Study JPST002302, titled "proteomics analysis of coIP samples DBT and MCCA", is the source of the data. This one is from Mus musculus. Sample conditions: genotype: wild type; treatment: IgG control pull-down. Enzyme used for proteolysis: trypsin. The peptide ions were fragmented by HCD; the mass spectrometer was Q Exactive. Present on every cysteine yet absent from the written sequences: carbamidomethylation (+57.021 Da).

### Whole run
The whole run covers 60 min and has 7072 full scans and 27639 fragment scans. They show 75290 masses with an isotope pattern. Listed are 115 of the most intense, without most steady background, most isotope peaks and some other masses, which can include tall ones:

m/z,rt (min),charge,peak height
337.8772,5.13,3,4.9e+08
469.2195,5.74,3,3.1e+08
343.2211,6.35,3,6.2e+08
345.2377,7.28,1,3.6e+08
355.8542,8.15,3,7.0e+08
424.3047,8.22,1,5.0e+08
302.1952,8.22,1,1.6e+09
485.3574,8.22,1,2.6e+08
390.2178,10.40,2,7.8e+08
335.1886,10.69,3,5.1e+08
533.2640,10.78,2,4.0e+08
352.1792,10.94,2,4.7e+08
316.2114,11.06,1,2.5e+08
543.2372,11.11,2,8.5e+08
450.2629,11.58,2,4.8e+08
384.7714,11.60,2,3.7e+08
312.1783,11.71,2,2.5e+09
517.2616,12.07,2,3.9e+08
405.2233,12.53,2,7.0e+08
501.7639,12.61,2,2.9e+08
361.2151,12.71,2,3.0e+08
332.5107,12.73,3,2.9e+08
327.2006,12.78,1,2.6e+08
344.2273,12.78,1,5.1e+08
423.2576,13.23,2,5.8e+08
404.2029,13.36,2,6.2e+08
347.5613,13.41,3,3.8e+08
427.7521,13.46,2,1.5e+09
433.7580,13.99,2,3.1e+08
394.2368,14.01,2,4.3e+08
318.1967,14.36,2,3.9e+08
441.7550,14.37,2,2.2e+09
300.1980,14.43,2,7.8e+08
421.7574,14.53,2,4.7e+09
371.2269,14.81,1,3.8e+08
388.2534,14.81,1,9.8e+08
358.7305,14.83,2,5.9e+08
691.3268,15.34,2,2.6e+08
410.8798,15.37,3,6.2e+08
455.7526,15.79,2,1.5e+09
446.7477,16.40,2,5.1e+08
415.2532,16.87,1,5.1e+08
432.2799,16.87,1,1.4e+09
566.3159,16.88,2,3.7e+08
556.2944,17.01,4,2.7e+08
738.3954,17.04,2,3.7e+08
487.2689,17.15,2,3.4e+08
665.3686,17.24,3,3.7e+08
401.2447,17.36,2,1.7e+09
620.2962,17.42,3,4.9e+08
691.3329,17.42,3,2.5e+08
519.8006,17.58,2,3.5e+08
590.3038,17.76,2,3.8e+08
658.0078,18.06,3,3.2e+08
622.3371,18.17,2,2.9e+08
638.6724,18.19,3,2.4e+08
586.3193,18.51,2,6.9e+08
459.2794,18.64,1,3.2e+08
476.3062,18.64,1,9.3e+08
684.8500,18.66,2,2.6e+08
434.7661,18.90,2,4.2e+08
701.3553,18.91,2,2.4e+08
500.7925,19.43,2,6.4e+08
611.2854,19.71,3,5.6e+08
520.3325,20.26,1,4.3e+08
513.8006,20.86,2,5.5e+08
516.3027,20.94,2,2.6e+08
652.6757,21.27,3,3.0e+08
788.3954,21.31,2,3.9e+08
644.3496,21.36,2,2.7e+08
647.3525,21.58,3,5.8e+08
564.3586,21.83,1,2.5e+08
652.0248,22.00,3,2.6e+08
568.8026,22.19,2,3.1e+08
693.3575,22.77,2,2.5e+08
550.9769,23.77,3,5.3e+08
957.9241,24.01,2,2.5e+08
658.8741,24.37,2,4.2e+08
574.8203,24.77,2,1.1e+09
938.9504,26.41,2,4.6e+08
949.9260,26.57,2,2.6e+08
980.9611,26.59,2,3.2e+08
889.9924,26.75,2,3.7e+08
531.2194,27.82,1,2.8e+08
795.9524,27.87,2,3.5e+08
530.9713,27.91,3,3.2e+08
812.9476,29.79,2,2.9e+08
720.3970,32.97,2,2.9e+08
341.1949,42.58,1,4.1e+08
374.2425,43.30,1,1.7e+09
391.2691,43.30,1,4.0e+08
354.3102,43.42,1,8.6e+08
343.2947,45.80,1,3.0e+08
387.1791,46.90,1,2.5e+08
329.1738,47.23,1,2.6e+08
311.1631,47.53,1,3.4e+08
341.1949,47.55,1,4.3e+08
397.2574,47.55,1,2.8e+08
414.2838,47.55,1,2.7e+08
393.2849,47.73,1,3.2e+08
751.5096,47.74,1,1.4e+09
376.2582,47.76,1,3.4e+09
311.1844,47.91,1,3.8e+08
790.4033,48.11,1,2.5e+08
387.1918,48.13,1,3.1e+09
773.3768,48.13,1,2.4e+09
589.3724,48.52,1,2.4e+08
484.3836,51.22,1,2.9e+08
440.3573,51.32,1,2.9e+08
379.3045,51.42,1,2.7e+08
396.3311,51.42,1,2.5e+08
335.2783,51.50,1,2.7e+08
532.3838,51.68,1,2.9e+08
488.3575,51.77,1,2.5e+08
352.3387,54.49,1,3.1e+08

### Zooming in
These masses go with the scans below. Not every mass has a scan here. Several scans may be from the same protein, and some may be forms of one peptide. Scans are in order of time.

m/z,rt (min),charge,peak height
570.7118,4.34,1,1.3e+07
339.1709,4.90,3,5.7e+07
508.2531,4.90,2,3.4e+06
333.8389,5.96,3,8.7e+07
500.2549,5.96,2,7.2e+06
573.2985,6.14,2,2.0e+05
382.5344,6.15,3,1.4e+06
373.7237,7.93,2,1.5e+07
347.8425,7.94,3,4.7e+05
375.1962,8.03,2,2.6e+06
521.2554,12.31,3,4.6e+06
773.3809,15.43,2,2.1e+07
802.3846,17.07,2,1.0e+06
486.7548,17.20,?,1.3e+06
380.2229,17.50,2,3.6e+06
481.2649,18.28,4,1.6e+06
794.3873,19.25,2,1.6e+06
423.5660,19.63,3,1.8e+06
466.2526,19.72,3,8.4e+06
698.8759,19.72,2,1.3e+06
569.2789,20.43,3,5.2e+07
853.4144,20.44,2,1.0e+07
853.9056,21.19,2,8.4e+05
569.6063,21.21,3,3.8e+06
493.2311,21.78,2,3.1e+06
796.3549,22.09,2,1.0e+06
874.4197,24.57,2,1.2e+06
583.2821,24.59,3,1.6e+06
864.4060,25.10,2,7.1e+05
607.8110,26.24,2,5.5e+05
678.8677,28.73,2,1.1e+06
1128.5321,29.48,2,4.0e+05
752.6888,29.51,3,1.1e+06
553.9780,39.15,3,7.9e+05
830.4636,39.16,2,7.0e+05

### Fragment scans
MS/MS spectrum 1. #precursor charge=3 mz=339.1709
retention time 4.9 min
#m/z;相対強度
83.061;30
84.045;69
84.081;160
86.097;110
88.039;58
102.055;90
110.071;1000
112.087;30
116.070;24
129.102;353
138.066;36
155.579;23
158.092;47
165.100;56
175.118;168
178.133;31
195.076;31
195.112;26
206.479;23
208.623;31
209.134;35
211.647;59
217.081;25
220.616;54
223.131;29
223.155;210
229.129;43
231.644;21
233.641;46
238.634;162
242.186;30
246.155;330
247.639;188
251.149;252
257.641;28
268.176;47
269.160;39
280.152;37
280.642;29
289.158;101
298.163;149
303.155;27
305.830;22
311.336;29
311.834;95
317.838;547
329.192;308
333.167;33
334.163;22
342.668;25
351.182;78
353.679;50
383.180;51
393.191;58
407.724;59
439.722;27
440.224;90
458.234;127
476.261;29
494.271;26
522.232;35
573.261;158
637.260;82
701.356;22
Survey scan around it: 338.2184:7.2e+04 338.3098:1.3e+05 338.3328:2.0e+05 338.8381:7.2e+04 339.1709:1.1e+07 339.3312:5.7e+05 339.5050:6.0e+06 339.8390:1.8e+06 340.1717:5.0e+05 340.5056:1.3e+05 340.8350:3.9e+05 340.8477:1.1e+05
Assignment: HLKDEM[Oxidation]AR
Probability: 99%
Source protein: Desmin (Des, P31001)
Ions assigned:
y1 175.118
y2 246.155
y3 393.191
y4 522.232
y5 637.260
y6++ 383.180
y7++ 439.722
b2 251.149
b4 494.271
b4++ 247.639
y1-NH3 158.092
y2-NH3 229.129
y3-CH4SO 329.192
y4-CH4SO 458.234
y5-CH4SO 573.261
y6-CH4SO 701.356
y6-CH4SO++ 351.182
y7-CH4SO++ 407.724
b4-H2O 476.261
b4-H2O++ 238.634
b5-H2O++ 303.155
a2 223.155
precursor-CH4SO+++ 317.838
precursor-H2O+++ 333.167
internal LK 242.186
immonium E-H2O 84.045
immonium K-NH3 84.081
immonium L/I 86.097
immonium D 88.039
immonium E 102.055
immonium H 110.071
immonium R-NH3 112.087

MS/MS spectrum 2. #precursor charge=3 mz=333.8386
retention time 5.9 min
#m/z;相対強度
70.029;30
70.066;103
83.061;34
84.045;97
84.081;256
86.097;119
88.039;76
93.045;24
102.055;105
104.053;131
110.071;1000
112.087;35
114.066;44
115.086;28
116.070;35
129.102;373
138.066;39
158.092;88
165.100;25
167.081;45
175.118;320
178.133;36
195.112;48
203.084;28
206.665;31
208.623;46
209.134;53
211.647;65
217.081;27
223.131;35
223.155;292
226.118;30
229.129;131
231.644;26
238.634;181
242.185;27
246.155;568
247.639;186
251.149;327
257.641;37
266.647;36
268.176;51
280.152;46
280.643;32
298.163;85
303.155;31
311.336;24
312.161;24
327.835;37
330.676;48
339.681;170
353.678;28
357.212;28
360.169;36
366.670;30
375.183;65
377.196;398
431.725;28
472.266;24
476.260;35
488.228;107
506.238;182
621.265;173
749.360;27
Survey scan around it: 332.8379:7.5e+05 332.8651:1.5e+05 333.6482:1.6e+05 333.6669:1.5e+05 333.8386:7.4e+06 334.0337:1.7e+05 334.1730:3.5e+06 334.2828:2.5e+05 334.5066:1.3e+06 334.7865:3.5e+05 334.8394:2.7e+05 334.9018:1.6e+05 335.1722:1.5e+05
Against scan 1, the neutral mass is about 16.00 Da lighter. Shared peaks include scan 1's b2, b4++, y1 and y2. Shifted by that mass, divided by the ion's charge: scan 1's y3 to 377.196, y4 to 506.238, y5 to 621.265, y6++ to 375.183, y7++ to 431.725.
Assignment: HLKDEMAR
Probability: 99%
Source protein: Desmin (Des, P31001)
Ions assigned:
y1 175.118
y2 246.155
y3 377.196
y4 506.238
y5 621.265
y6 749.360
y6++ 375.183
y7++ 431.725
b2 251.149
b4++ 247.639
b5++ 312.161
y1-NH3 158.092
y2-NH3 229.129
y3-NH3 360.169
y4-H2O 488.228
y6-NH3++ 366.670
b4-H2O 476.260
b4-H2O++ 238.634
b5-H2O++ 303.155
a2 223.155
precursor-H2O+++ 327.835
internal MA 203.084
internal LK 242.185
internal LKD 357.212
immonium E-H2O 84.045
immonium K-NH3 84.081
immonium L/I 86.097
immonium D 88.039
immonium E 102.055
immonium M 104.053
immonium H 110.071
immonium R-NH3 112.087

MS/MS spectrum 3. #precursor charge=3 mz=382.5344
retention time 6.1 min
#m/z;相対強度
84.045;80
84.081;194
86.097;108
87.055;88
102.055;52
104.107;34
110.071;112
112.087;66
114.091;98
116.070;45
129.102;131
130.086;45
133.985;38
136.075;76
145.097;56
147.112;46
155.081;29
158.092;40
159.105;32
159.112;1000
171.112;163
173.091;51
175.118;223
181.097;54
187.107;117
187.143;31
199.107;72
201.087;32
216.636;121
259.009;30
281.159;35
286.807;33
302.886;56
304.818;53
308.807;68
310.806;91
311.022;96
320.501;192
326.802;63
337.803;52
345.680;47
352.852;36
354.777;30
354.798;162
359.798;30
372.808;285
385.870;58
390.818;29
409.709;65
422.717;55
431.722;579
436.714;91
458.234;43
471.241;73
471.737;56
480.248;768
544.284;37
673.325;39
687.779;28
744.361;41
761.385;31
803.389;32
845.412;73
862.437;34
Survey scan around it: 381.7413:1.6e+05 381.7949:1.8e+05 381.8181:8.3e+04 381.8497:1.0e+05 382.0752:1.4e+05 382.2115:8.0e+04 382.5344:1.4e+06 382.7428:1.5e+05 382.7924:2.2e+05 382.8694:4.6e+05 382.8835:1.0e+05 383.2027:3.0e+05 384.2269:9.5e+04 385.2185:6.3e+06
Assignment: SVPTAEETRR
Probability: 99%
Source protein: Alpha-2-antiplasmin (Serpinf2, Q61247)
Ions assigned:
y1 175.118
y3++ 216.636
y4++ 281.159
y5++ 345.680
y6 761.385
y7 862.437
y7++ 431.722
y8++ 480.248
y8+++ 320.501
b2 187.107
y1-NH3 158.092
y4-NH3 544.284
y5-NH3 673.325
y6-NH3 744.361
y7-NH3 845.412
y7-H2O++ 422.717
y8-H2O++ 471.241
y8-NH3++ 471.737
a2 159.112
internal TA-CO 145.097
internal TA-H2O 155.081
internal PT-CO 171.112
internal TA 173.091
internal PT-H2O 181.097
internal PT 199.107
internal AE 201.087
immonium E-H2O 84.045
immonium E 102.055
immonium R-NH3 112.087

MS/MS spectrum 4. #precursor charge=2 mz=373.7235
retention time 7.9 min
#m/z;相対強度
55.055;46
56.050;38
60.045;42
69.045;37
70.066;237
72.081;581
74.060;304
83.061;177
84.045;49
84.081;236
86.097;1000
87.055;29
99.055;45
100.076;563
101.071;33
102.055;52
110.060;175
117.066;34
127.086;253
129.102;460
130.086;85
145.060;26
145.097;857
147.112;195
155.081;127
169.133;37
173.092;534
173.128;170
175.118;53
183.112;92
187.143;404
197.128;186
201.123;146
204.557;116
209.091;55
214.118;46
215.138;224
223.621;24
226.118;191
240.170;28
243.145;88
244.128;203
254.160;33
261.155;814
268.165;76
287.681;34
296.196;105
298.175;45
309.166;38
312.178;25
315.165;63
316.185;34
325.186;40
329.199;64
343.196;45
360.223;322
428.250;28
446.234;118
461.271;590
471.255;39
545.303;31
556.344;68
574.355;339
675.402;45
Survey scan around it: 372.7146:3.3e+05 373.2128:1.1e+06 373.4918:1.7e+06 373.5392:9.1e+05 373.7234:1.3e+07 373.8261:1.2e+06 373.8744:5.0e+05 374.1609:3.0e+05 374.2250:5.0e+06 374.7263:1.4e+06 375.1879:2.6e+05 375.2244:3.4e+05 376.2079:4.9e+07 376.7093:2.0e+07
Assignment: ATLTVNK
Probability: 99%
Source protein: Immunoglobulin heavy variable 1-22 (Ighv1-22, A0A075B5U7)
Ions assigned:
y1 147.112
y2 261.155
y3 360.223
y4 461.271
y5 574.355
y5++ 287.681
y6 675.402
b2 173.092
y1-H2O 129.102
y1-NH3 130.086
y2-H2O 243.145
y2-NH3 244.128
y3-NH3 343.196
y5-H2O 556.344
y6-H2O++ 329.199
b2-H2O 155.081
b3-H2O 268.165
a2 145.097
internal TV-CO 173.128
internal TV-H2O 183.112
internal TL-CO 187.143
internal TL-H2O 197.128
internal TV 201.123
internal VN 214.118
internal TL 215.138
internal TLT-H2O 298.175
internal TVN 315.165
internal TLT 316.185
internal LTVN 428.250
immonium V 72.081
immonium T 74.060
immonium K-NH3 84.081
immonium L/I 86.097
immonium N 87.055

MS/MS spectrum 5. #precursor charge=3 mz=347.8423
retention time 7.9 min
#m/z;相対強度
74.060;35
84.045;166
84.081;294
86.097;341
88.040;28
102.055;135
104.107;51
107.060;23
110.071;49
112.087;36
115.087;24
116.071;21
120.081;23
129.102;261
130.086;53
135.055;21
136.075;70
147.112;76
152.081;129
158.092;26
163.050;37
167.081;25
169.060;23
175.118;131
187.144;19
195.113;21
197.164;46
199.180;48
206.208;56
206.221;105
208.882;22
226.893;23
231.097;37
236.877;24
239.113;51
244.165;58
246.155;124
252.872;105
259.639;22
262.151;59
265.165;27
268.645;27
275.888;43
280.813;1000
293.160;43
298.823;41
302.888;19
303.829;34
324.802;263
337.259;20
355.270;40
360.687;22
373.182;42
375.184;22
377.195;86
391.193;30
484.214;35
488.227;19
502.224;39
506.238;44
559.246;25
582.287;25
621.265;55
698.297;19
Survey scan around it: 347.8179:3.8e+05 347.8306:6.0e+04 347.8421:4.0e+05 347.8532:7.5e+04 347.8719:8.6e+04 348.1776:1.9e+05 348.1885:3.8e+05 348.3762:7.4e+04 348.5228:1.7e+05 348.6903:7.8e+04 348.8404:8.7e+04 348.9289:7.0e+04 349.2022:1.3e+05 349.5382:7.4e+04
Relative to scan 2, the neutral mass is about 42.01 Da heavier. Shared peaks include scan 2's y1, y2, y3, y4, y5 and y6++. Shifted by that mass, divided by the ion's charge: scan 2's b2 to 293.160, b4++ to 268.645.
Assignment: [Acetyl]-HLKDEMAR
Probability: 85%
Source protein: Desmin (Des, P31001)
Ions assigned:
y1 175.118
y2 246.155
y3 377.195
y4 506.238
y5 621.265
y6++ 375.184
b2 293.160
b4++ 268.645
y1-NH3 158.092
y4-H2O 488.227
b4-H2O++ 259.639
a1 152.081
a2 265.165
immonium E-H2O 84.045
immonium K-NH3 84.081
immonium L/I 86.097
immonium D 88.040
immonium E 102.055
immonium H 110.071
immonium R-NH3 112.087

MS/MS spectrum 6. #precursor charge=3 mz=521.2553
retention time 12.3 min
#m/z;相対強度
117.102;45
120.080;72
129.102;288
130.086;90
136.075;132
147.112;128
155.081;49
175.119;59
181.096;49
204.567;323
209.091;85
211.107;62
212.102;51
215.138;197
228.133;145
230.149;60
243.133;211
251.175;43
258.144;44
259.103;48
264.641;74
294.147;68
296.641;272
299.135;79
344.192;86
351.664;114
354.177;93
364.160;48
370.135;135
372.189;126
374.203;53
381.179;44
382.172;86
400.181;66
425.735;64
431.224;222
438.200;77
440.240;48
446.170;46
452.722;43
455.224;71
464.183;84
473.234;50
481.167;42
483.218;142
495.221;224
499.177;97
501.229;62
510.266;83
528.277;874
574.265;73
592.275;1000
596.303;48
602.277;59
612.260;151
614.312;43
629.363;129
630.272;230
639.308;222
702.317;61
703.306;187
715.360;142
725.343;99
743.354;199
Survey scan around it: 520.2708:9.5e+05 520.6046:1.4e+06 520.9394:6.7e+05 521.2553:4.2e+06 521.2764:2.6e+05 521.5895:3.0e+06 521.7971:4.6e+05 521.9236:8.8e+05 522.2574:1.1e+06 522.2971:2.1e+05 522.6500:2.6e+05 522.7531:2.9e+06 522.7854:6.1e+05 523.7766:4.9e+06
Assignment: LEESGGGLVQPGGSM[Oxidation]K
Probability: 75%
Close rivals: IEESGGGLVQPGGSM[Oxidation]K (25%)
Leucine and isoleucine cannot be told apart here.
Source protein: Igh protein (Igh, Q6PIP8)
Ions assigned for the first candidate:
y1 147.112
y2 294.147
y3 381.179
y4 438.200
y5 495.221
y6 592.275
y6++ 296.641
b2 243.133
b7 630.272
b8 743.354
y1-H2O 129.102
y1-NH3 130.086
y2-CH4SO 230.149
y4-CH4SO 374.203
y5-CH4SO 431.224
y6-CH4SO 528.277
y6-H2O 574.265
y6-CH4SO++ 264.641
y7-H2O 702.317
y7-NH3 703.306
y7-H2O++ 351.664
b7-H2O 612.260
b8-H2O 725.343
a2 215.138
a7 602.277
a8 715.360
internal PG 155.081
internal PGG 212.102
internal VQ 228.133
internal SGGG 259.103
internal PGGS 299.135
internal PGGSM[Oxidation] 446.170

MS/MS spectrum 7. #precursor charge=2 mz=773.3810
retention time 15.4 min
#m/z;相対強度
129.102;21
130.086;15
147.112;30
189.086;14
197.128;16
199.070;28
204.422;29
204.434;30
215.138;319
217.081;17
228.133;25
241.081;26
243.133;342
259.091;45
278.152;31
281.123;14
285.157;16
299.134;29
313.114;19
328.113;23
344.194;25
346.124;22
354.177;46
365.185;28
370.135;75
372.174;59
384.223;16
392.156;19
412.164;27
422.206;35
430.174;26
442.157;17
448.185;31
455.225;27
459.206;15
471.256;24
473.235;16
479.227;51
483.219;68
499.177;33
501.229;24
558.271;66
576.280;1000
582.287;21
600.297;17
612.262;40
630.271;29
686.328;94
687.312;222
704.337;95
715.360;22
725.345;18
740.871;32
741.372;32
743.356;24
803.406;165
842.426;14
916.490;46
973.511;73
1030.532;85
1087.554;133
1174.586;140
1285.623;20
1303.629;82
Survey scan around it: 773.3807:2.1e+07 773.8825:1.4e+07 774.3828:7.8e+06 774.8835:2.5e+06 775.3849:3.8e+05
Assignment: LEESGGGLVQPGGSMK
Probability: 75%
Close rivals: IEESGGGLVQPGGSMK (25%)
Leucine and isoleucine cannot be told apart here.
Source protein: Igh protein (Igh, Q6PIP8)
Ions assigned for the first candidate:
y1 147.112
y2 278.152
y3 365.185
y4 422.206
y5 479.227
y6 576.280
y7 704.337
y8 803.406
y9 916.490
y10 973.511
y11 1030.532
y12 1087.554
y13 1174.586
y14 1303.629
b2 243.133
b3 372.174
b4 459.206
b7 630.271
b8 743.356
b9 842.426
y1-H2O 129.102
y1-NH3 130.086
y6-H2O 558.271
y7-H2O 686.328
y7-NH3 687.312
y14-H2O 1285.623
b7-H2O 612.262
b8-H2O 725.345
a2 215.138
a8 715.360
internal ES-CO 189.086
internal ES-H2O 199.070
internal ES 217.081
internal VQ 228.133
internal EE-H2O 241.081
internal EE 259.091
internal GGGL 285.157
internal PGGS 299.134
internal EES-H2O 328.113
internal EES 346.124
internal PGGSM 430.174

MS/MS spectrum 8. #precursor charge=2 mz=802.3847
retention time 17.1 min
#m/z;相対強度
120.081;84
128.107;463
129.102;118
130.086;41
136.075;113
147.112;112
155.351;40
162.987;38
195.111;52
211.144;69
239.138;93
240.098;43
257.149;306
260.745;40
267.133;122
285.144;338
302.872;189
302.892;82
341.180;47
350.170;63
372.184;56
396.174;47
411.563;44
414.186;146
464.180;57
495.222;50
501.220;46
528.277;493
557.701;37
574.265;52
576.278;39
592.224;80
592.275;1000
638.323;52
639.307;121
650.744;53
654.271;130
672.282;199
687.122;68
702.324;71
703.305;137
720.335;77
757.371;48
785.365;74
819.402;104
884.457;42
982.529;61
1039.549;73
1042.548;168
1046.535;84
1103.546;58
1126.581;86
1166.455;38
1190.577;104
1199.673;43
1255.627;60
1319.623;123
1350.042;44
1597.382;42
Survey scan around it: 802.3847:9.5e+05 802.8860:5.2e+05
Assignment: [Acetyl]-LEESGGGLVQPGGSM[Oxidation]K
Probability: 55%
Close rivals: [Acetyl]-IEESGGGLVQPGGSM[Oxidation]K (20%); [Acetyl]-LEESGGGLVQP[Oxidation]GGSMK (5%)
Source protein: Igh protein (Igh, Q6PIP8)
Ions assigned for the first candidate:
y1 147.112
y5 495.222
y6 592.275
y7 720.335
y8 819.402
y11 1046.535
y12 1103.546
y13 1190.577
y14 1319.623
b2 285.144
b3 414.186
b4 501.220
b7 672.282
b8 785.365
y1-H2O 129.102
y1-NH3 130.086
y6-CH4SO 528.277
y6-H2O 574.265
y7-H2O 702.324
y7-NH3 703.305
y11-CH4SO 982.529
y12-CH4SO 1039.549
y13-CH4SO 1126.581
y14-CH4SO 1255.627
b2-H2O 267.133
b3-H2O 396.174
b7-H2O 654.271
a1 128.107
a2 257.149
a8 757.371

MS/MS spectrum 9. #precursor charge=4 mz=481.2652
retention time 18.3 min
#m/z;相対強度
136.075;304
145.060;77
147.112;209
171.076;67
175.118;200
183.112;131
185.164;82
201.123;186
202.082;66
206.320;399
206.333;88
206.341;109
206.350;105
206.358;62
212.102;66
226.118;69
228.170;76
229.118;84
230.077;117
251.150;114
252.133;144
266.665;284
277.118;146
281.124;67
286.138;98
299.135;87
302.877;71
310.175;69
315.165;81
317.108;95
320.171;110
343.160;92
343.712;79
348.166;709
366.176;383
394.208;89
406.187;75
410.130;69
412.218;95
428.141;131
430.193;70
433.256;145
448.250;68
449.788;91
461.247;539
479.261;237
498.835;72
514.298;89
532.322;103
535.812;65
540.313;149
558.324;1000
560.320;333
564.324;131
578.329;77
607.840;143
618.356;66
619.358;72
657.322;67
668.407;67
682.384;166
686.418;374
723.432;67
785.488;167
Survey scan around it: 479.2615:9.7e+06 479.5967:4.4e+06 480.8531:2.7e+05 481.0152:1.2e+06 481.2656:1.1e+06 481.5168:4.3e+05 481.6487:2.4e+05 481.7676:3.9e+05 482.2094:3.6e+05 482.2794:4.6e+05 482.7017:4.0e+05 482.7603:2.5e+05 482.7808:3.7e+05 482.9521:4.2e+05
Assignment: [Gln->pyro-Glu]-QVQLQQSGGDLVKPGGSLK
Probability: 99%
Source protein: ScFv B8E5 protein (scFv B8E5, Q6KB05)
Ions assigned:
y1 147.112
y6 558.324
y7 686.418
y7++ 343.712
y8 785.488
y9++ 449.788
y11++ 535.812
y12++ 564.324
y13++ 607.840
y14+++ 448.250
y6-H2O 540.313
y7-H2O 668.407
a2 183.112
internal SGG 202.082
internal PGG 212.102
internal GGD 230.077
internal GDL 286.138
internal PGGS 299.135
internal GGSL 315.165
internal SGGD 317.108
internal GGDL 343.160
internal PGGSL 412.218

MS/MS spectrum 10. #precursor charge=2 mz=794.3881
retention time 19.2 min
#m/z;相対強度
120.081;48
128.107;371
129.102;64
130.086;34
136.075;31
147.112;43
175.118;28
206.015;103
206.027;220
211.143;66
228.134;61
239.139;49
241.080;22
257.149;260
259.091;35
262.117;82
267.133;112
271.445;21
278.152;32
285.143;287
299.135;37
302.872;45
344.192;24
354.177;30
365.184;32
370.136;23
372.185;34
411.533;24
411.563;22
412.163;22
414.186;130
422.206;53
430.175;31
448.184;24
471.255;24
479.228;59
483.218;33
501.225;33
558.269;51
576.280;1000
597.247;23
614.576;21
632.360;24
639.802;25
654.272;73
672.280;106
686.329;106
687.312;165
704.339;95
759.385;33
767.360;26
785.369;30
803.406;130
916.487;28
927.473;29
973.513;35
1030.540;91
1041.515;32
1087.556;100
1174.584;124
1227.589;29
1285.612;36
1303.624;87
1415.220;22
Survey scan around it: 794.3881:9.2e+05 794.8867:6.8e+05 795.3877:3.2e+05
Assignment: [Acetyl]-LEESGGGLVQPGGSMK
Probability: 60%
Close rivals: [Acetyl]-IEESGGGLVQPGGSMK (20%)
Leucine and isoleucine cannot be told apart here.
Source protein: Igh protein (Igh, Q6PIP8), if the peptide is right
Ions assigned for the first candidate:
y1 147.112
y2 278.152
y3 365.184
y4 422.206
y5 479.228
y6 576.280
y7 704.339
y8 803.406
y9 916.487
y10 973.513
y11 1030.540
y12 1087.556
y13 1174.584
y14 1303.624
b2 285.143
b3 414.186
b7 672.280
b8 785.369
y1-H2O 129.102
y1-NH3 130.086
y6-H2O 558.269
y7-H2O 686.329
y7-NH3 687.312
y14-H2O 1285.612
b2-H2O 267.133
b6-H2O 597.247
b7-H2O 654.272
b8-H2O 767.360
a1 128.107
a2 257.149
internal VQ 228.134
internal EE-H2O 241.080
internal EE 259.091
internal PGGS 299.135
internal PGGSM 430.175

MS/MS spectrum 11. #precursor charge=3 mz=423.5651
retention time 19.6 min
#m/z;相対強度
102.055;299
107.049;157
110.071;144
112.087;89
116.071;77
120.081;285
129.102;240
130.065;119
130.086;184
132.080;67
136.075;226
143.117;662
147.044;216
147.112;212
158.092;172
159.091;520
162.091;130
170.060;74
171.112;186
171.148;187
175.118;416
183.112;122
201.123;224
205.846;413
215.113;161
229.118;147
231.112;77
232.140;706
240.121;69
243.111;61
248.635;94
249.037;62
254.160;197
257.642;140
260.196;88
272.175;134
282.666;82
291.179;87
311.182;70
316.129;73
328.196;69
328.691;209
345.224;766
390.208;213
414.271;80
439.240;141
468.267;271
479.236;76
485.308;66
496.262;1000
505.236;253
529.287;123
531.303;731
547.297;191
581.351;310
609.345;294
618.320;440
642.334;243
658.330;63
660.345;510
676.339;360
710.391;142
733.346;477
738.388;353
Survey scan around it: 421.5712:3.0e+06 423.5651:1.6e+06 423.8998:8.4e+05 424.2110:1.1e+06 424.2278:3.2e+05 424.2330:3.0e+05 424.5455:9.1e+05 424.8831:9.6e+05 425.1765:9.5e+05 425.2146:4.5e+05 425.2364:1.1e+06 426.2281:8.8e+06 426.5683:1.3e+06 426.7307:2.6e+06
Assignment: RPGQGLEWIGR
Probability: 99%
Source protein: Ig heavy chain V region 102 (P01750)
Ions assigned:
y1 175.118
y2 232.140
y3 345.224
y4 531.303
y5 660.345
b2 254.160
b3 311.182
b4 439.240
b5 496.262
b5++ 248.635
b6 609.345
b7 738.388
y1-NH3 158.092
y2-NH3 215.113
y3-NH3 328.196
y4-NH3++ 257.642
y5-H2O 642.334
b5-NH3 479.236
b5-NH3++ 240.121
a5 468.267
a6 581.351
a7 710.391
internal GL-CO 143.117
internal GL 171.112
internal EW 316.129
immonium E 102.055
immonium R-NH3 112.087
immonium W 159.091

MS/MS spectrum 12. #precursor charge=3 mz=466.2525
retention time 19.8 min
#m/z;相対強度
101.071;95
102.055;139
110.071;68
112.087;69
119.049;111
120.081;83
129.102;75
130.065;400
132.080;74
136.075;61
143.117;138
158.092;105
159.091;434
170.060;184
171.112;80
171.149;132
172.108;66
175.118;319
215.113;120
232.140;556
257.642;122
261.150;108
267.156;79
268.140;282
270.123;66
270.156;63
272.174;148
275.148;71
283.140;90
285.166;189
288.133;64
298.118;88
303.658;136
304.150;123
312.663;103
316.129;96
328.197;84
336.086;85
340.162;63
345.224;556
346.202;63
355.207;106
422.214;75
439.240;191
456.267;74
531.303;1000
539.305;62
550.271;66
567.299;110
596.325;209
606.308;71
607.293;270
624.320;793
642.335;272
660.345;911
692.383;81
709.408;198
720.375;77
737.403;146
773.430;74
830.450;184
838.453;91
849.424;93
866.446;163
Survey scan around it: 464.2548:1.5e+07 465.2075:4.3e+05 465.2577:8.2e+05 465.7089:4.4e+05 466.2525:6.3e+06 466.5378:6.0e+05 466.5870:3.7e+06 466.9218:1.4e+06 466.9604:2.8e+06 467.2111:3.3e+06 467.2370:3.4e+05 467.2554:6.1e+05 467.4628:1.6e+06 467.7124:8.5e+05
Compared with scan 11, this peptide measures about 128.06 Da heavier. The peaks in common include scan 11's y1, y2, y3, y4 and y5. Moved by the same mass, divided by the ion's charge: that scan's b3 to 439.240 (b4 here), b4 to 567.299 (b5 here), b5 to 624.320 (b6 here), b5++ to 312.663 (b6++ here), b6 to 737.403 (b7 here).
Assignment: QRPGQGLEWIGR
Probability: 99%
Source protein: Ig heavy chain V region 102 (P01750)
Ions assigned:
y1 175.118
y2 232.140
y3 345.224
y4 531.303
y5 660.345
y6 773.430
y7 830.450
b2 285.166
b4 439.240
b5 567.299
b6 624.320
b6++ 312.663
b7 737.403
b8 866.446
y1-NH3 158.092
y2-NH3 215.113
y3-NH3 328.197
y4-NH3++ 257.642
y5-H2O 642.335
b2-H2O 267.156
b2-NH3 268.140
b4-NH3 422.214
b5-NH3 550.271
b5-H2O++ 275.148
b6-H2O 606.308
b6-NH3 607.293
b6-H2O++ 303.658
b6-NH3++ 304.150
b7-NH3 720.375
b8-NH3 849.424
a1 101.071
a5 539.305
a6 596.325
a7 709.408
a8 838.453
internal GL-CO 143.117
internal GL 171.112
internal PGQ 283.140
internal EW-CO 288.133
internal EW-H2O 298.118
internal EW 316.129
internal PGQG 340.162
immonium E 102.055
immonium R-NH3 112.087
immonium W 159.091

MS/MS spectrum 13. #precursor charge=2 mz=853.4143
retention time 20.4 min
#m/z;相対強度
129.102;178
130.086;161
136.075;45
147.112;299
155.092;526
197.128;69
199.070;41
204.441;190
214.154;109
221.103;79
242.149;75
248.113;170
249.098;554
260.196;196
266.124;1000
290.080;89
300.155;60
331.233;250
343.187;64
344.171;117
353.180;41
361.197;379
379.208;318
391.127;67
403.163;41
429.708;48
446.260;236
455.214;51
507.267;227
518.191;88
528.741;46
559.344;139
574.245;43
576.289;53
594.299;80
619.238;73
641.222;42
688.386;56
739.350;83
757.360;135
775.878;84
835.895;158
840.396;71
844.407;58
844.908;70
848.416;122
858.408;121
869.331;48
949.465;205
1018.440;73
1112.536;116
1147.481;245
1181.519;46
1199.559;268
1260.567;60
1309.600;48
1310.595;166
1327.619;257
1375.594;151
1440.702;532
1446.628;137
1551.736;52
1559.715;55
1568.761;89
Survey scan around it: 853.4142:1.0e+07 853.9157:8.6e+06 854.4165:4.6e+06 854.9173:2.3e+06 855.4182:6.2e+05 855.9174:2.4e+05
Assignment: HQIQSYTCEIDALK
Probability: 99%
Source protein: Desmin (Des, P31001)
Ions assigned:
y1 147.112
y2 260.196
y3 331.233
y4 446.260
y5 559.344
y6 688.386
y7 848.416
y8 949.465
y9 1112.536
y10 1199.559
y11 1327.619
y12 1440.702
y13 1568.761
b2 266.124
b3 379.208
b4 507.267
b5 594.299
b6 757.360
b7 858.408
b7++ 429.708
b8 1018.440
b9 1147.481
b9++ 574.245
b10 1260.567
b11 1375.594
b12 1446.628
b13 1559.715
y1-H2O 129.102
y1-NH3 130.086
y11-H2O 1309.600
y11-NH3 1310.595
y13-NH3 1551.736
y13-H2O++ 775.878
b2-H2O 248.113
b2-NH3 249.098
b3-H2O 361.197
b5-H2O 576.289
b6-H2O 739.350
b7-H2O 840.396
precursor-H2O++ 844.407
precursor-NH3++ 844.908
internal QI-CO 214.154
internal QI 242.149
internal CE 290.080
internal IDA 300.155
internal TCE 391.127
internal CEI 403.163
internal CEID 518.191
immonium Y 136.075

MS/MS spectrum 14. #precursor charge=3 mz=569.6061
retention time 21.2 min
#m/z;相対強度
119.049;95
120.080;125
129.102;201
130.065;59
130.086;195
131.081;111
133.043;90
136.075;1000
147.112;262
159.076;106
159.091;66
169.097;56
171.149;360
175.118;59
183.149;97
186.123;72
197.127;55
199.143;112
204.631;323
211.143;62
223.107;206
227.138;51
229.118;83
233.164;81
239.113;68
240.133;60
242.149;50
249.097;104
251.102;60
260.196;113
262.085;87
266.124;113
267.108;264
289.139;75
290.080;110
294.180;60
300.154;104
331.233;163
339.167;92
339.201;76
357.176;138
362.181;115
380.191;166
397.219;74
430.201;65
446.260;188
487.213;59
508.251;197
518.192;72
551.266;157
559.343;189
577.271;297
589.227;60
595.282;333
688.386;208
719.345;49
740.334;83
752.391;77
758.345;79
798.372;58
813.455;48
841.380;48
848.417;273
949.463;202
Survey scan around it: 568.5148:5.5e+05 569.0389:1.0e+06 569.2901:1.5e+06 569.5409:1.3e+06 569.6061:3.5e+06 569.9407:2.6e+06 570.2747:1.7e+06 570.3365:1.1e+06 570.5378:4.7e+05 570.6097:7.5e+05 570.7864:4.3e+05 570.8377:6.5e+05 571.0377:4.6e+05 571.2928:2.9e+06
Relative to scan 13, the neutral mass is about 0.98 Da heavier. The peaks in common include scan 13's y1, y2, y3, y4, y5, y6, y7 and y8. Moved by the same mass: scan 13's b2 to 267.108, b3 to 380.191, b4 to 508.251, b5 to 595.282, b6 to 758.345.
Assignment: HQ[Deamidated]IQSYTCEIDALK
Probability: 95%
Source protein: Desmin (Des, P31001)
Ions assigned:
y1 147.112
y2 260.196
y3 331.233
y4 446.260
y5 559.343
y6 688.386
y7 848.417
y8 949.463
b2 267.108
b3 380.191
b4 508.251
b5 595.282
b6 758.345
b7++ 430.201
y1-H2O 129.102
y1-NH3 130.086
b2-H2O 249.097
b3-H2O 362.181
b5-H2O 577.271
b5-H2O++ 289.139
b6-H2O 740.334
b7-H2O 841.380
a2 239.113
internal SY-CO 223.107
internal ID 229.118
internal IQ 242.149
internal SY 251.102
internal TC 262.085
internal CE 290.080
internal IDA 300.154
internal CEID 518.192
immonium C(cam) 133.043
immonium Y 136.075

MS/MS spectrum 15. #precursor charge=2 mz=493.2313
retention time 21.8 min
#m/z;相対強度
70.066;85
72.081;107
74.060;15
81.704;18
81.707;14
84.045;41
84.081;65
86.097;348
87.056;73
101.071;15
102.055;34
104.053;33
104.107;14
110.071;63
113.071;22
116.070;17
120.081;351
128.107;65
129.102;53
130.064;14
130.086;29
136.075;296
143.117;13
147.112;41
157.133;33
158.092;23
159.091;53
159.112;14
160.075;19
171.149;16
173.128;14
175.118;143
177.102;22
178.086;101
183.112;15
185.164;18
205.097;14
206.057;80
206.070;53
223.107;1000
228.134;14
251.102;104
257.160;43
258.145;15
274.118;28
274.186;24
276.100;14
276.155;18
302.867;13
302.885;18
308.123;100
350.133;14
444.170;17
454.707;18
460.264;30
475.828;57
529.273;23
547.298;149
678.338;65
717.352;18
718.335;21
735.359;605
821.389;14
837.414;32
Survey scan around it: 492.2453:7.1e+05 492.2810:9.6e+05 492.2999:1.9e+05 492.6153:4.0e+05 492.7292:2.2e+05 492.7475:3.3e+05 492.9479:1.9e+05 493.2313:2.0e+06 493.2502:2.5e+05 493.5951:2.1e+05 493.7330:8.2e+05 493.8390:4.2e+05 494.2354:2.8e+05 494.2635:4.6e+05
Assignment: SYGMSWVR
Probability: 99%
Source protein: ScFv B8E5 protein (scFv B8E5, Q6KB05)
Ions assigned:
y1 175.118
y2 274.186
y3 460.264
y4 547.298
y5 678.338
y6 735.359
b2 251.102
b3 308.123
y1-NH3 158.092
y2-NH3 257.160
y6-H2O 717.352
y6-NH3 718.335
a2 223.107
internal SW 274.118
internal GMS 276.100
immonium V 72.081
immonium M 104.053
immonium Y 136.075
immonium W 159.091

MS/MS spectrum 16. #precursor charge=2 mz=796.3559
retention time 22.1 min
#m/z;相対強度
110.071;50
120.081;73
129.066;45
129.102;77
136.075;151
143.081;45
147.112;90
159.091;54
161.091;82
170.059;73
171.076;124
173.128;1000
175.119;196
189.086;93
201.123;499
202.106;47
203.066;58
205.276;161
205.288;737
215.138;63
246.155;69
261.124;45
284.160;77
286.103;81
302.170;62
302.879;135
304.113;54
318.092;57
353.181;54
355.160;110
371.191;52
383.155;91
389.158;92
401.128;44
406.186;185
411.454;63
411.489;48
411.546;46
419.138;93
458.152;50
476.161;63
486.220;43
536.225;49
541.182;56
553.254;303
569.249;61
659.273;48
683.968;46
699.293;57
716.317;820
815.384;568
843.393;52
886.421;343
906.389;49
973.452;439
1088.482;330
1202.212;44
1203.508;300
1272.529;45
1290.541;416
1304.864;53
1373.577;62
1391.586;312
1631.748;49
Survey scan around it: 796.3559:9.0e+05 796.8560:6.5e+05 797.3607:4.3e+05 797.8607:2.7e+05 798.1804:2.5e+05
Assignment: SLSSEDSAVYFCAR
Probability: 99%
Source protein: a variant or close relative of Ig heavy chain V region 102 (P01750)
Ions assigned:
y1 175.119
y2 246.155
y3 406.186
y4 553.254
y5 716.317
y6 815.384
y7 886.421
y8 973.452
y9 1088.482
y12 1391.586
b2 201.123
y3-NH3 389.158
y4-NH3 536.225
y5-NH3 699.293
y12-H2O 1373.577
b5-H2O 486.220
a2 173.128
internal DS 203.066
internal SSE-H2O 286.103
internal SSE 304.113
internal SSED 419.138
immonium F 120.081
immonium Y 136.075

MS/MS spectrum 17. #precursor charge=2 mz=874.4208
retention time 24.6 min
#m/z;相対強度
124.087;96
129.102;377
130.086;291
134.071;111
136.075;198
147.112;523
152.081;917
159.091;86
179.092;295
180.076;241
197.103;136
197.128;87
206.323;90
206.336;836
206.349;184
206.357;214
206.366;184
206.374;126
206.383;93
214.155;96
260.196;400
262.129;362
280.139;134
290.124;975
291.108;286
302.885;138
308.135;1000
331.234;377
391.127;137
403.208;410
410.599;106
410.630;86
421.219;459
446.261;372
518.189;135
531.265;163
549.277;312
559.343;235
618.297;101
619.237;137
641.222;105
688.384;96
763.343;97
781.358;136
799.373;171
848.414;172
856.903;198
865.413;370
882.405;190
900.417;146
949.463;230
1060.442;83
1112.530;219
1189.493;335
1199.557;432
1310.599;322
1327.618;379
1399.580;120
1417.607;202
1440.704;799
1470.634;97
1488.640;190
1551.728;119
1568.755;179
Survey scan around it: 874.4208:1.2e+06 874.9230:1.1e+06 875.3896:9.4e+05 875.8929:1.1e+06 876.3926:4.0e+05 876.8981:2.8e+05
Compared with scan 13, this peptide measures about 42.01 Da heavier. Recurring here: scan 13's y6, y7, y8, y9, y10, y11, y12 and y13. Moved by the same mass: scan 13's b2 to 308.135, b3 to 421.219, b4 to 549.277, b6 to 799.373, b7 to 900.417.
Assignment: [Acetyl]-HQIQSYTCEIDALK
Probability: 85%
Source protein: Desmin (Des, P31001)
Ions assigned:
y1 147.112
y2 260.196
y3 331.234
y4 446.261
y5 559.343
y6 688.384
y7 848.414
y8 949.463
y9 1112.530
y10 1199.557
y11 1327.618
y12 1440.704
y13 1568.755
b1 180.076
b2 308.135
b3 421.219
b4 549.277
b6 799.373
b7 900.417
b8 1060.442
b9 1189.493
b11 1417.607
b12 1488.640
y1-H2O 129.102
y1-NH3 130.086
y11-NH3 1310.599
y13-NH3 1551.728
b2-H2O 290.124
b2-NH3 291.108
b3-H2O 403.208
b4-H2O 531.265
b5-H2O 618.297
b6-H2O 781.358
b7-H2O 882.405
b11-H2O 1399.580
b12-H2O 1470.634
a1 152.081
a2 280.139
precursor-H2O++ 865.413
internal TCE 391.127
internal CEID 518.189
immonium Y 136.075

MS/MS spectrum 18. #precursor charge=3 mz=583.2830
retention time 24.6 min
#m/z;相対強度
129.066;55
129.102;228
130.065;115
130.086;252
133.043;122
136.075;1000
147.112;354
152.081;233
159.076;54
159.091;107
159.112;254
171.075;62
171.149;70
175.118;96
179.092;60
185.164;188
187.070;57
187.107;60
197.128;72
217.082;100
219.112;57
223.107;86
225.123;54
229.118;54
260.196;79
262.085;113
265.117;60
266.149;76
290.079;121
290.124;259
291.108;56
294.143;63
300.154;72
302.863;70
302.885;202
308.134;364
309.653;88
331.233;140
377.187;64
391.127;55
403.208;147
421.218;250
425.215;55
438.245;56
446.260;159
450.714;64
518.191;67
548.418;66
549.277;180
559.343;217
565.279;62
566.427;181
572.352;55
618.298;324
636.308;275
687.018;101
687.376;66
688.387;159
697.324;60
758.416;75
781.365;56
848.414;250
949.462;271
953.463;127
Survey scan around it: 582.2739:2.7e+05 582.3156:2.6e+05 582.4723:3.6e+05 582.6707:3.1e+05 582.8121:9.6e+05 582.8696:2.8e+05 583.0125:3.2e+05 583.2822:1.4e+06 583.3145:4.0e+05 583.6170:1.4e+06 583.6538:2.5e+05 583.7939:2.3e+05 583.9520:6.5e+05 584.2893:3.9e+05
Same neutral mass as scan 17, at another charge and at about the same time. Shared peaks include that scan's y1, y2, y3, y4, y5, y6, y7 and y8.
Assignment: [Acetyl]-HQIQSYTCEIDALK
Probability: 85%
Source protein: Desmin (Des, P31001)
Ions assigned:
y1 147.112
y2 260.196
y3 331.233
y4 446.260
y5 559.343
y6 688.387
y7 848.414
y8 949.462
b2 308.134
b3 421.218
b4 549.277
b5 636.308
b7++ 450.714
y1-H2O 129.102
y1-NH3 130.086
b2-H2O 290.124
b2-NH3 291.108
b3-H2O 403.208
b5-H2O 618.298
b5-H2O++ 309.653
b6-H2O 781.365
a1 152.081
internal DA-CO 159.076
internal DA 187.070
internal ID 229.118
internal TC 262.085
internal YT 265.117
internal CE 290.079
internal IDA 300.154
internal TCE 391.127
internal CEID 518.191
immonium C(cam) 133.043
immonium Y 136.075

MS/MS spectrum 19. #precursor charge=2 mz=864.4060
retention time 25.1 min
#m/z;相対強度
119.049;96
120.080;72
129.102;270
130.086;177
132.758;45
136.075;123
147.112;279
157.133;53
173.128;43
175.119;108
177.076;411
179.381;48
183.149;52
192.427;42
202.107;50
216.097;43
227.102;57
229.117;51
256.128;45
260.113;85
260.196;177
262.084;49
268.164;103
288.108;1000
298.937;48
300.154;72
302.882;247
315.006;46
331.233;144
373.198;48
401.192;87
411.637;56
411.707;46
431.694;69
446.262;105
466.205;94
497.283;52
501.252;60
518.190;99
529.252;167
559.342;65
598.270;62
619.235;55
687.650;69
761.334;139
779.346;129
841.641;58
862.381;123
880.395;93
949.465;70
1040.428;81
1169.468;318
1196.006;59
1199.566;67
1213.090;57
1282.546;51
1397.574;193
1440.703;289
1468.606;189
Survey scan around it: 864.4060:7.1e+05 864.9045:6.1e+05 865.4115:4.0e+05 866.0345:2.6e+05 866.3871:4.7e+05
Assignment: unassigned

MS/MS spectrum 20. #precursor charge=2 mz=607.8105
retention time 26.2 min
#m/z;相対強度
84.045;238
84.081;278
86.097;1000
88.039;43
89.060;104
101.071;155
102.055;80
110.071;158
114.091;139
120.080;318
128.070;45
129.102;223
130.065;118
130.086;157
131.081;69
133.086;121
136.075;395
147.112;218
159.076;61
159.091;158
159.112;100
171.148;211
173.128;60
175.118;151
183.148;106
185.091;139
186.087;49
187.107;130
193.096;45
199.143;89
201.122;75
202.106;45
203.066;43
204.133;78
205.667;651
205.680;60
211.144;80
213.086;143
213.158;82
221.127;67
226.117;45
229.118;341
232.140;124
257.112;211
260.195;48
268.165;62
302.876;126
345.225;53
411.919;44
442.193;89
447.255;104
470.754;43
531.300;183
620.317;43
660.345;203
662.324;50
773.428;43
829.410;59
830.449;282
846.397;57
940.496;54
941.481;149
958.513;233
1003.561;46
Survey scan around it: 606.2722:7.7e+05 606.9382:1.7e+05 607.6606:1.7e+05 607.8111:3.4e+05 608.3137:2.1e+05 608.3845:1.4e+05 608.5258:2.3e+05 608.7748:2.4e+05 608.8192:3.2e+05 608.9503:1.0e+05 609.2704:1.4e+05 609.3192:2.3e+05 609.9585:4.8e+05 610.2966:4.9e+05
Assignment: [Delta:H(2)C(2)]-TEQGLEWIGR
Probability: 75%
Source protein: Immunoglobulin heavy variable 14-2 (Ighv14-2, A0A075B5R7), if the peptide is right
Ions assigned:
y1 175.118
y2 232.140
y3 345.225
y4 531.300
y5 660.345
y6 773.428
y7 830.449
y8 958.513
b1 128.070
b2 257.112
b4 442.193
y8-H2O 940.496
y8-NH3 941.481
y8-H2O++ 470.754
a2 229.118
immonium E-H2O 84.045
immonium L/I 86.097
immonium Q 101.071
immonium E 102.055
immonium W 159.091

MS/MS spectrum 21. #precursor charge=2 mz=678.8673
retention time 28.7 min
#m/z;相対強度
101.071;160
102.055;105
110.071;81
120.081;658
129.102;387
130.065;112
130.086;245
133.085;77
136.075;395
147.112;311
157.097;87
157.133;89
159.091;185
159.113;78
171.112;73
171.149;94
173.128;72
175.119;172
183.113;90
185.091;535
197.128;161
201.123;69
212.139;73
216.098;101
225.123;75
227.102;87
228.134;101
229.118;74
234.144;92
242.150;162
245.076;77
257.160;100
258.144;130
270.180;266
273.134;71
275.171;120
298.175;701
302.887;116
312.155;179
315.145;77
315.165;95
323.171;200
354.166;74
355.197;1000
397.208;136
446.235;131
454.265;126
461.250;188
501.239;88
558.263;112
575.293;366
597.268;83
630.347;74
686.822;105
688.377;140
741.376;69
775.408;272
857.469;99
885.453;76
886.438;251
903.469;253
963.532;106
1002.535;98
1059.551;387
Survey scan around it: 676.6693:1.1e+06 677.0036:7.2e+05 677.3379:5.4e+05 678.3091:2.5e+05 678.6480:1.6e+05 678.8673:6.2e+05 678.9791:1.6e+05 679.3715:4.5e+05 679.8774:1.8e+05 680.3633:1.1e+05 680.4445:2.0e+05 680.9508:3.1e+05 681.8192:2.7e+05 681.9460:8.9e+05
Assignment: Q[Deamidated]PKVQNKSAEAR
Probability: 90%
Source protein: RNA cytosine C(5)-methyltransferase NSUN2 (Nsun2, Q1HFZ0)
Ions assigned:
y1 175.119
y4 446.235
y7 775.408
y8 903.469
y9 1002.535
b2 227.102
b3 355.197
b4 454.265
y8-H2O 885.453
y8-NH3 886.438
a1 102.055
immonium Q 101.071

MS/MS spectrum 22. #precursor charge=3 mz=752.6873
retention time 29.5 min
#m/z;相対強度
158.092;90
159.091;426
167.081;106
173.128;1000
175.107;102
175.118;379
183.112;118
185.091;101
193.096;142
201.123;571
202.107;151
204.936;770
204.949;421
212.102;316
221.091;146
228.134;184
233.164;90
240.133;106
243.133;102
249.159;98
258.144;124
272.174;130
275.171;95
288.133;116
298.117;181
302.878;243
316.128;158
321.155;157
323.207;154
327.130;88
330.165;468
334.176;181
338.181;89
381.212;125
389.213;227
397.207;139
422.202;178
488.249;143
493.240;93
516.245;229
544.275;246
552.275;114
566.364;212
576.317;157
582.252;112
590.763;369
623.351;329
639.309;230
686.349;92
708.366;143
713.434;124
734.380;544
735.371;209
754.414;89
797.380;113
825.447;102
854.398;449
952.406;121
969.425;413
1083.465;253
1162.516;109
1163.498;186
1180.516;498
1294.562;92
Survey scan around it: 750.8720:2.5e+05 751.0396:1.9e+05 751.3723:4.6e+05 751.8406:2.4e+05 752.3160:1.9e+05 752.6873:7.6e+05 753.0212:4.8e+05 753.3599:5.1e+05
Assignment: SLEWIGDINPYNGGTSYNQK
Probability: 99%
Source protein: Igh protein (Igh, Q91WR1)
Ions assigned:
y2 275.171
y3 389.213
y4 552.275
y5 639.309
y7 797.380
y8 854.398
b2 201.123
b3 330.165
b4 516.245
b6 686.349
y2-NH3 258.144
b2-H2O 183.112
a2 173.128
a4 488.249
immonium W 159.091

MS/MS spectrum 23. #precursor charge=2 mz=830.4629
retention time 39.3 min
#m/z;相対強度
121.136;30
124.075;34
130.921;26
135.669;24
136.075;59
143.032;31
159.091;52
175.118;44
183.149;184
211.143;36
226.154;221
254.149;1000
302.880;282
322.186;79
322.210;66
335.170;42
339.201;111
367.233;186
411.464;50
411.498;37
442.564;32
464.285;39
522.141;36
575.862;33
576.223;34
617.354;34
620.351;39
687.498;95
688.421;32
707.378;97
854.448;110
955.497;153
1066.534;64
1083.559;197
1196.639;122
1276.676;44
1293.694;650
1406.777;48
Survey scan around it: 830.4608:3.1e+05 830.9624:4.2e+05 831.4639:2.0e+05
Assignment: [Delta:H(2)C(2)]-INLPIQTFSALNFR
Probability: 85%
Source protein: Desmin (Des, P31001)
Ions assigned:
y1 175.118
y2 322.186
y5 620.351
y6 707.378
y7 854.448
y8 955.497
y9 1083.559
y10 1196.639
y11 1293.694
y12 1406.777
b2 254.149
b3 367.233
b4 464.285
y9-NH3 1066.534
y11-NH3 1276.676
a2 226.154
internal LP-CO 183.149
internal LP 211.143
internal PIQ 339.201

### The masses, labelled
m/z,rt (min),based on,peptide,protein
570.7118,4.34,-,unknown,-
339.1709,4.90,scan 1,HLKDEM[Oxidation]AR,Des
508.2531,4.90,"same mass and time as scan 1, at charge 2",HLKDEM[Oxidation]AR,Des
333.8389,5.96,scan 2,HLKDEMAR,Des
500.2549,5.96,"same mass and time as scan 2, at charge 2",HLKDEMAR,Des
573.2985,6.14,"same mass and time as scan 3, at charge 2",SVPTAEETRR,Serpinf2
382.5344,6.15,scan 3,SVPTAEETRR,Serpinf2
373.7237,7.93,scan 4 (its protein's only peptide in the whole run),ATLTVNK,Ighv1-22 (rests on one peptide)
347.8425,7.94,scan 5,[Acetyl]-HLKDEMAR,Des
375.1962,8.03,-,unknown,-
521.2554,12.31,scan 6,LEESGGGLVQPGGSM[Oxidation]K (I or L uncertain),Igh
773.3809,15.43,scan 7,LEESGGGLVQPGGSMK (I or L uncertain),Igh
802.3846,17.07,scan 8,[Acetyl]-LEESGGGLVQPGGSM[Oxidation]K (site uncertain),Igh
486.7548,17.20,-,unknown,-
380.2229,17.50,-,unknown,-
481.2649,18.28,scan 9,[Gln->pyro-Glu]-QVQLQQSGGDLVKPGGSLK,scFv B8E5
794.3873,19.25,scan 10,[Acetyl]-LEESGGGLVQPGGSMK (uncertain),"Igh, if the peptide is right"
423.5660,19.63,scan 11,RPGQGLEWIGR,Ig heavy chain V region 102 (P01750)
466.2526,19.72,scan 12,QRPGQGLEWIGR,Ig heavy chain V region 102 (P01750)
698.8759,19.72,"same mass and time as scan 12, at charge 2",QRPGQGLEWIGR,Ig heavy chain V region 102 (P01750)
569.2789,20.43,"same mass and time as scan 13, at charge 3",HQIQSYTCEIDALK,Des
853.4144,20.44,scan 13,HQIQSYTCEIDALK,Des
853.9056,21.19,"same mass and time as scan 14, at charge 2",HQ[Deamidated]IQSYTCEIDALK,Des
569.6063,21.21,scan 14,HQ[Deamidated]IQSYTCEIDALK,Des
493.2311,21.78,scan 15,SYGMSWVR,scFv B8E5
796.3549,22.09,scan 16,SLSSEDSAVYFCAR,a variant or close relative of Ig heavy chain V region 102 (P01750)
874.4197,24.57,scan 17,[Acetyl]-HQIQSYTCEIDALK,Des
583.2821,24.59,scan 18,[Acetyl]-HQIQSYTCEIDALK,Des
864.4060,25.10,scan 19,unknown,-
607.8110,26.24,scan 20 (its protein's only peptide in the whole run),[Delta:H(2)C(2)]-TEQGLEWIGR (uncertain),"Ighv14-2, if the peptide is right (rests on one peptide)"
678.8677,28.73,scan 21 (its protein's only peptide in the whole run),Q[Deamidated]PKVQNKSAEAR,Nsun2 (rests on one peptide)
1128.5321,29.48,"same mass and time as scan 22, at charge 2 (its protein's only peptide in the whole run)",SLEWIGDINPYNGGTSYNQK,Igh (rests on one peptide)
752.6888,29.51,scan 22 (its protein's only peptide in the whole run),SLEWIGDINPYNGGTSYNQK,Igh (rests on one peptide)
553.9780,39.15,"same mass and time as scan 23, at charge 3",[Delta:H(2)C(2)]-INLPIQTFSALNFR,Des
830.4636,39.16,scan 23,[Delta:H(2)C(2)]-INLPIQTFSALNFR,Des

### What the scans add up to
- Scans 1, 2, 5, 13, 14, 17, 18 and 23: 3 peptides of Desmin (Des, P31001). These scans cover residues 325-338, 375-382 and 415-428 of its 469 residues.
- Scans 9 and 15: 2 peptides of ScFv B8E5 protein (scFv B8E5, Q6KB05). These scans cover residues 1-19 and 31-38 of its 255 residues.
- Scans 11, 12 and 16: 3 peptides of Ig heavy chain V region 102 (P01750) or of its close relatives.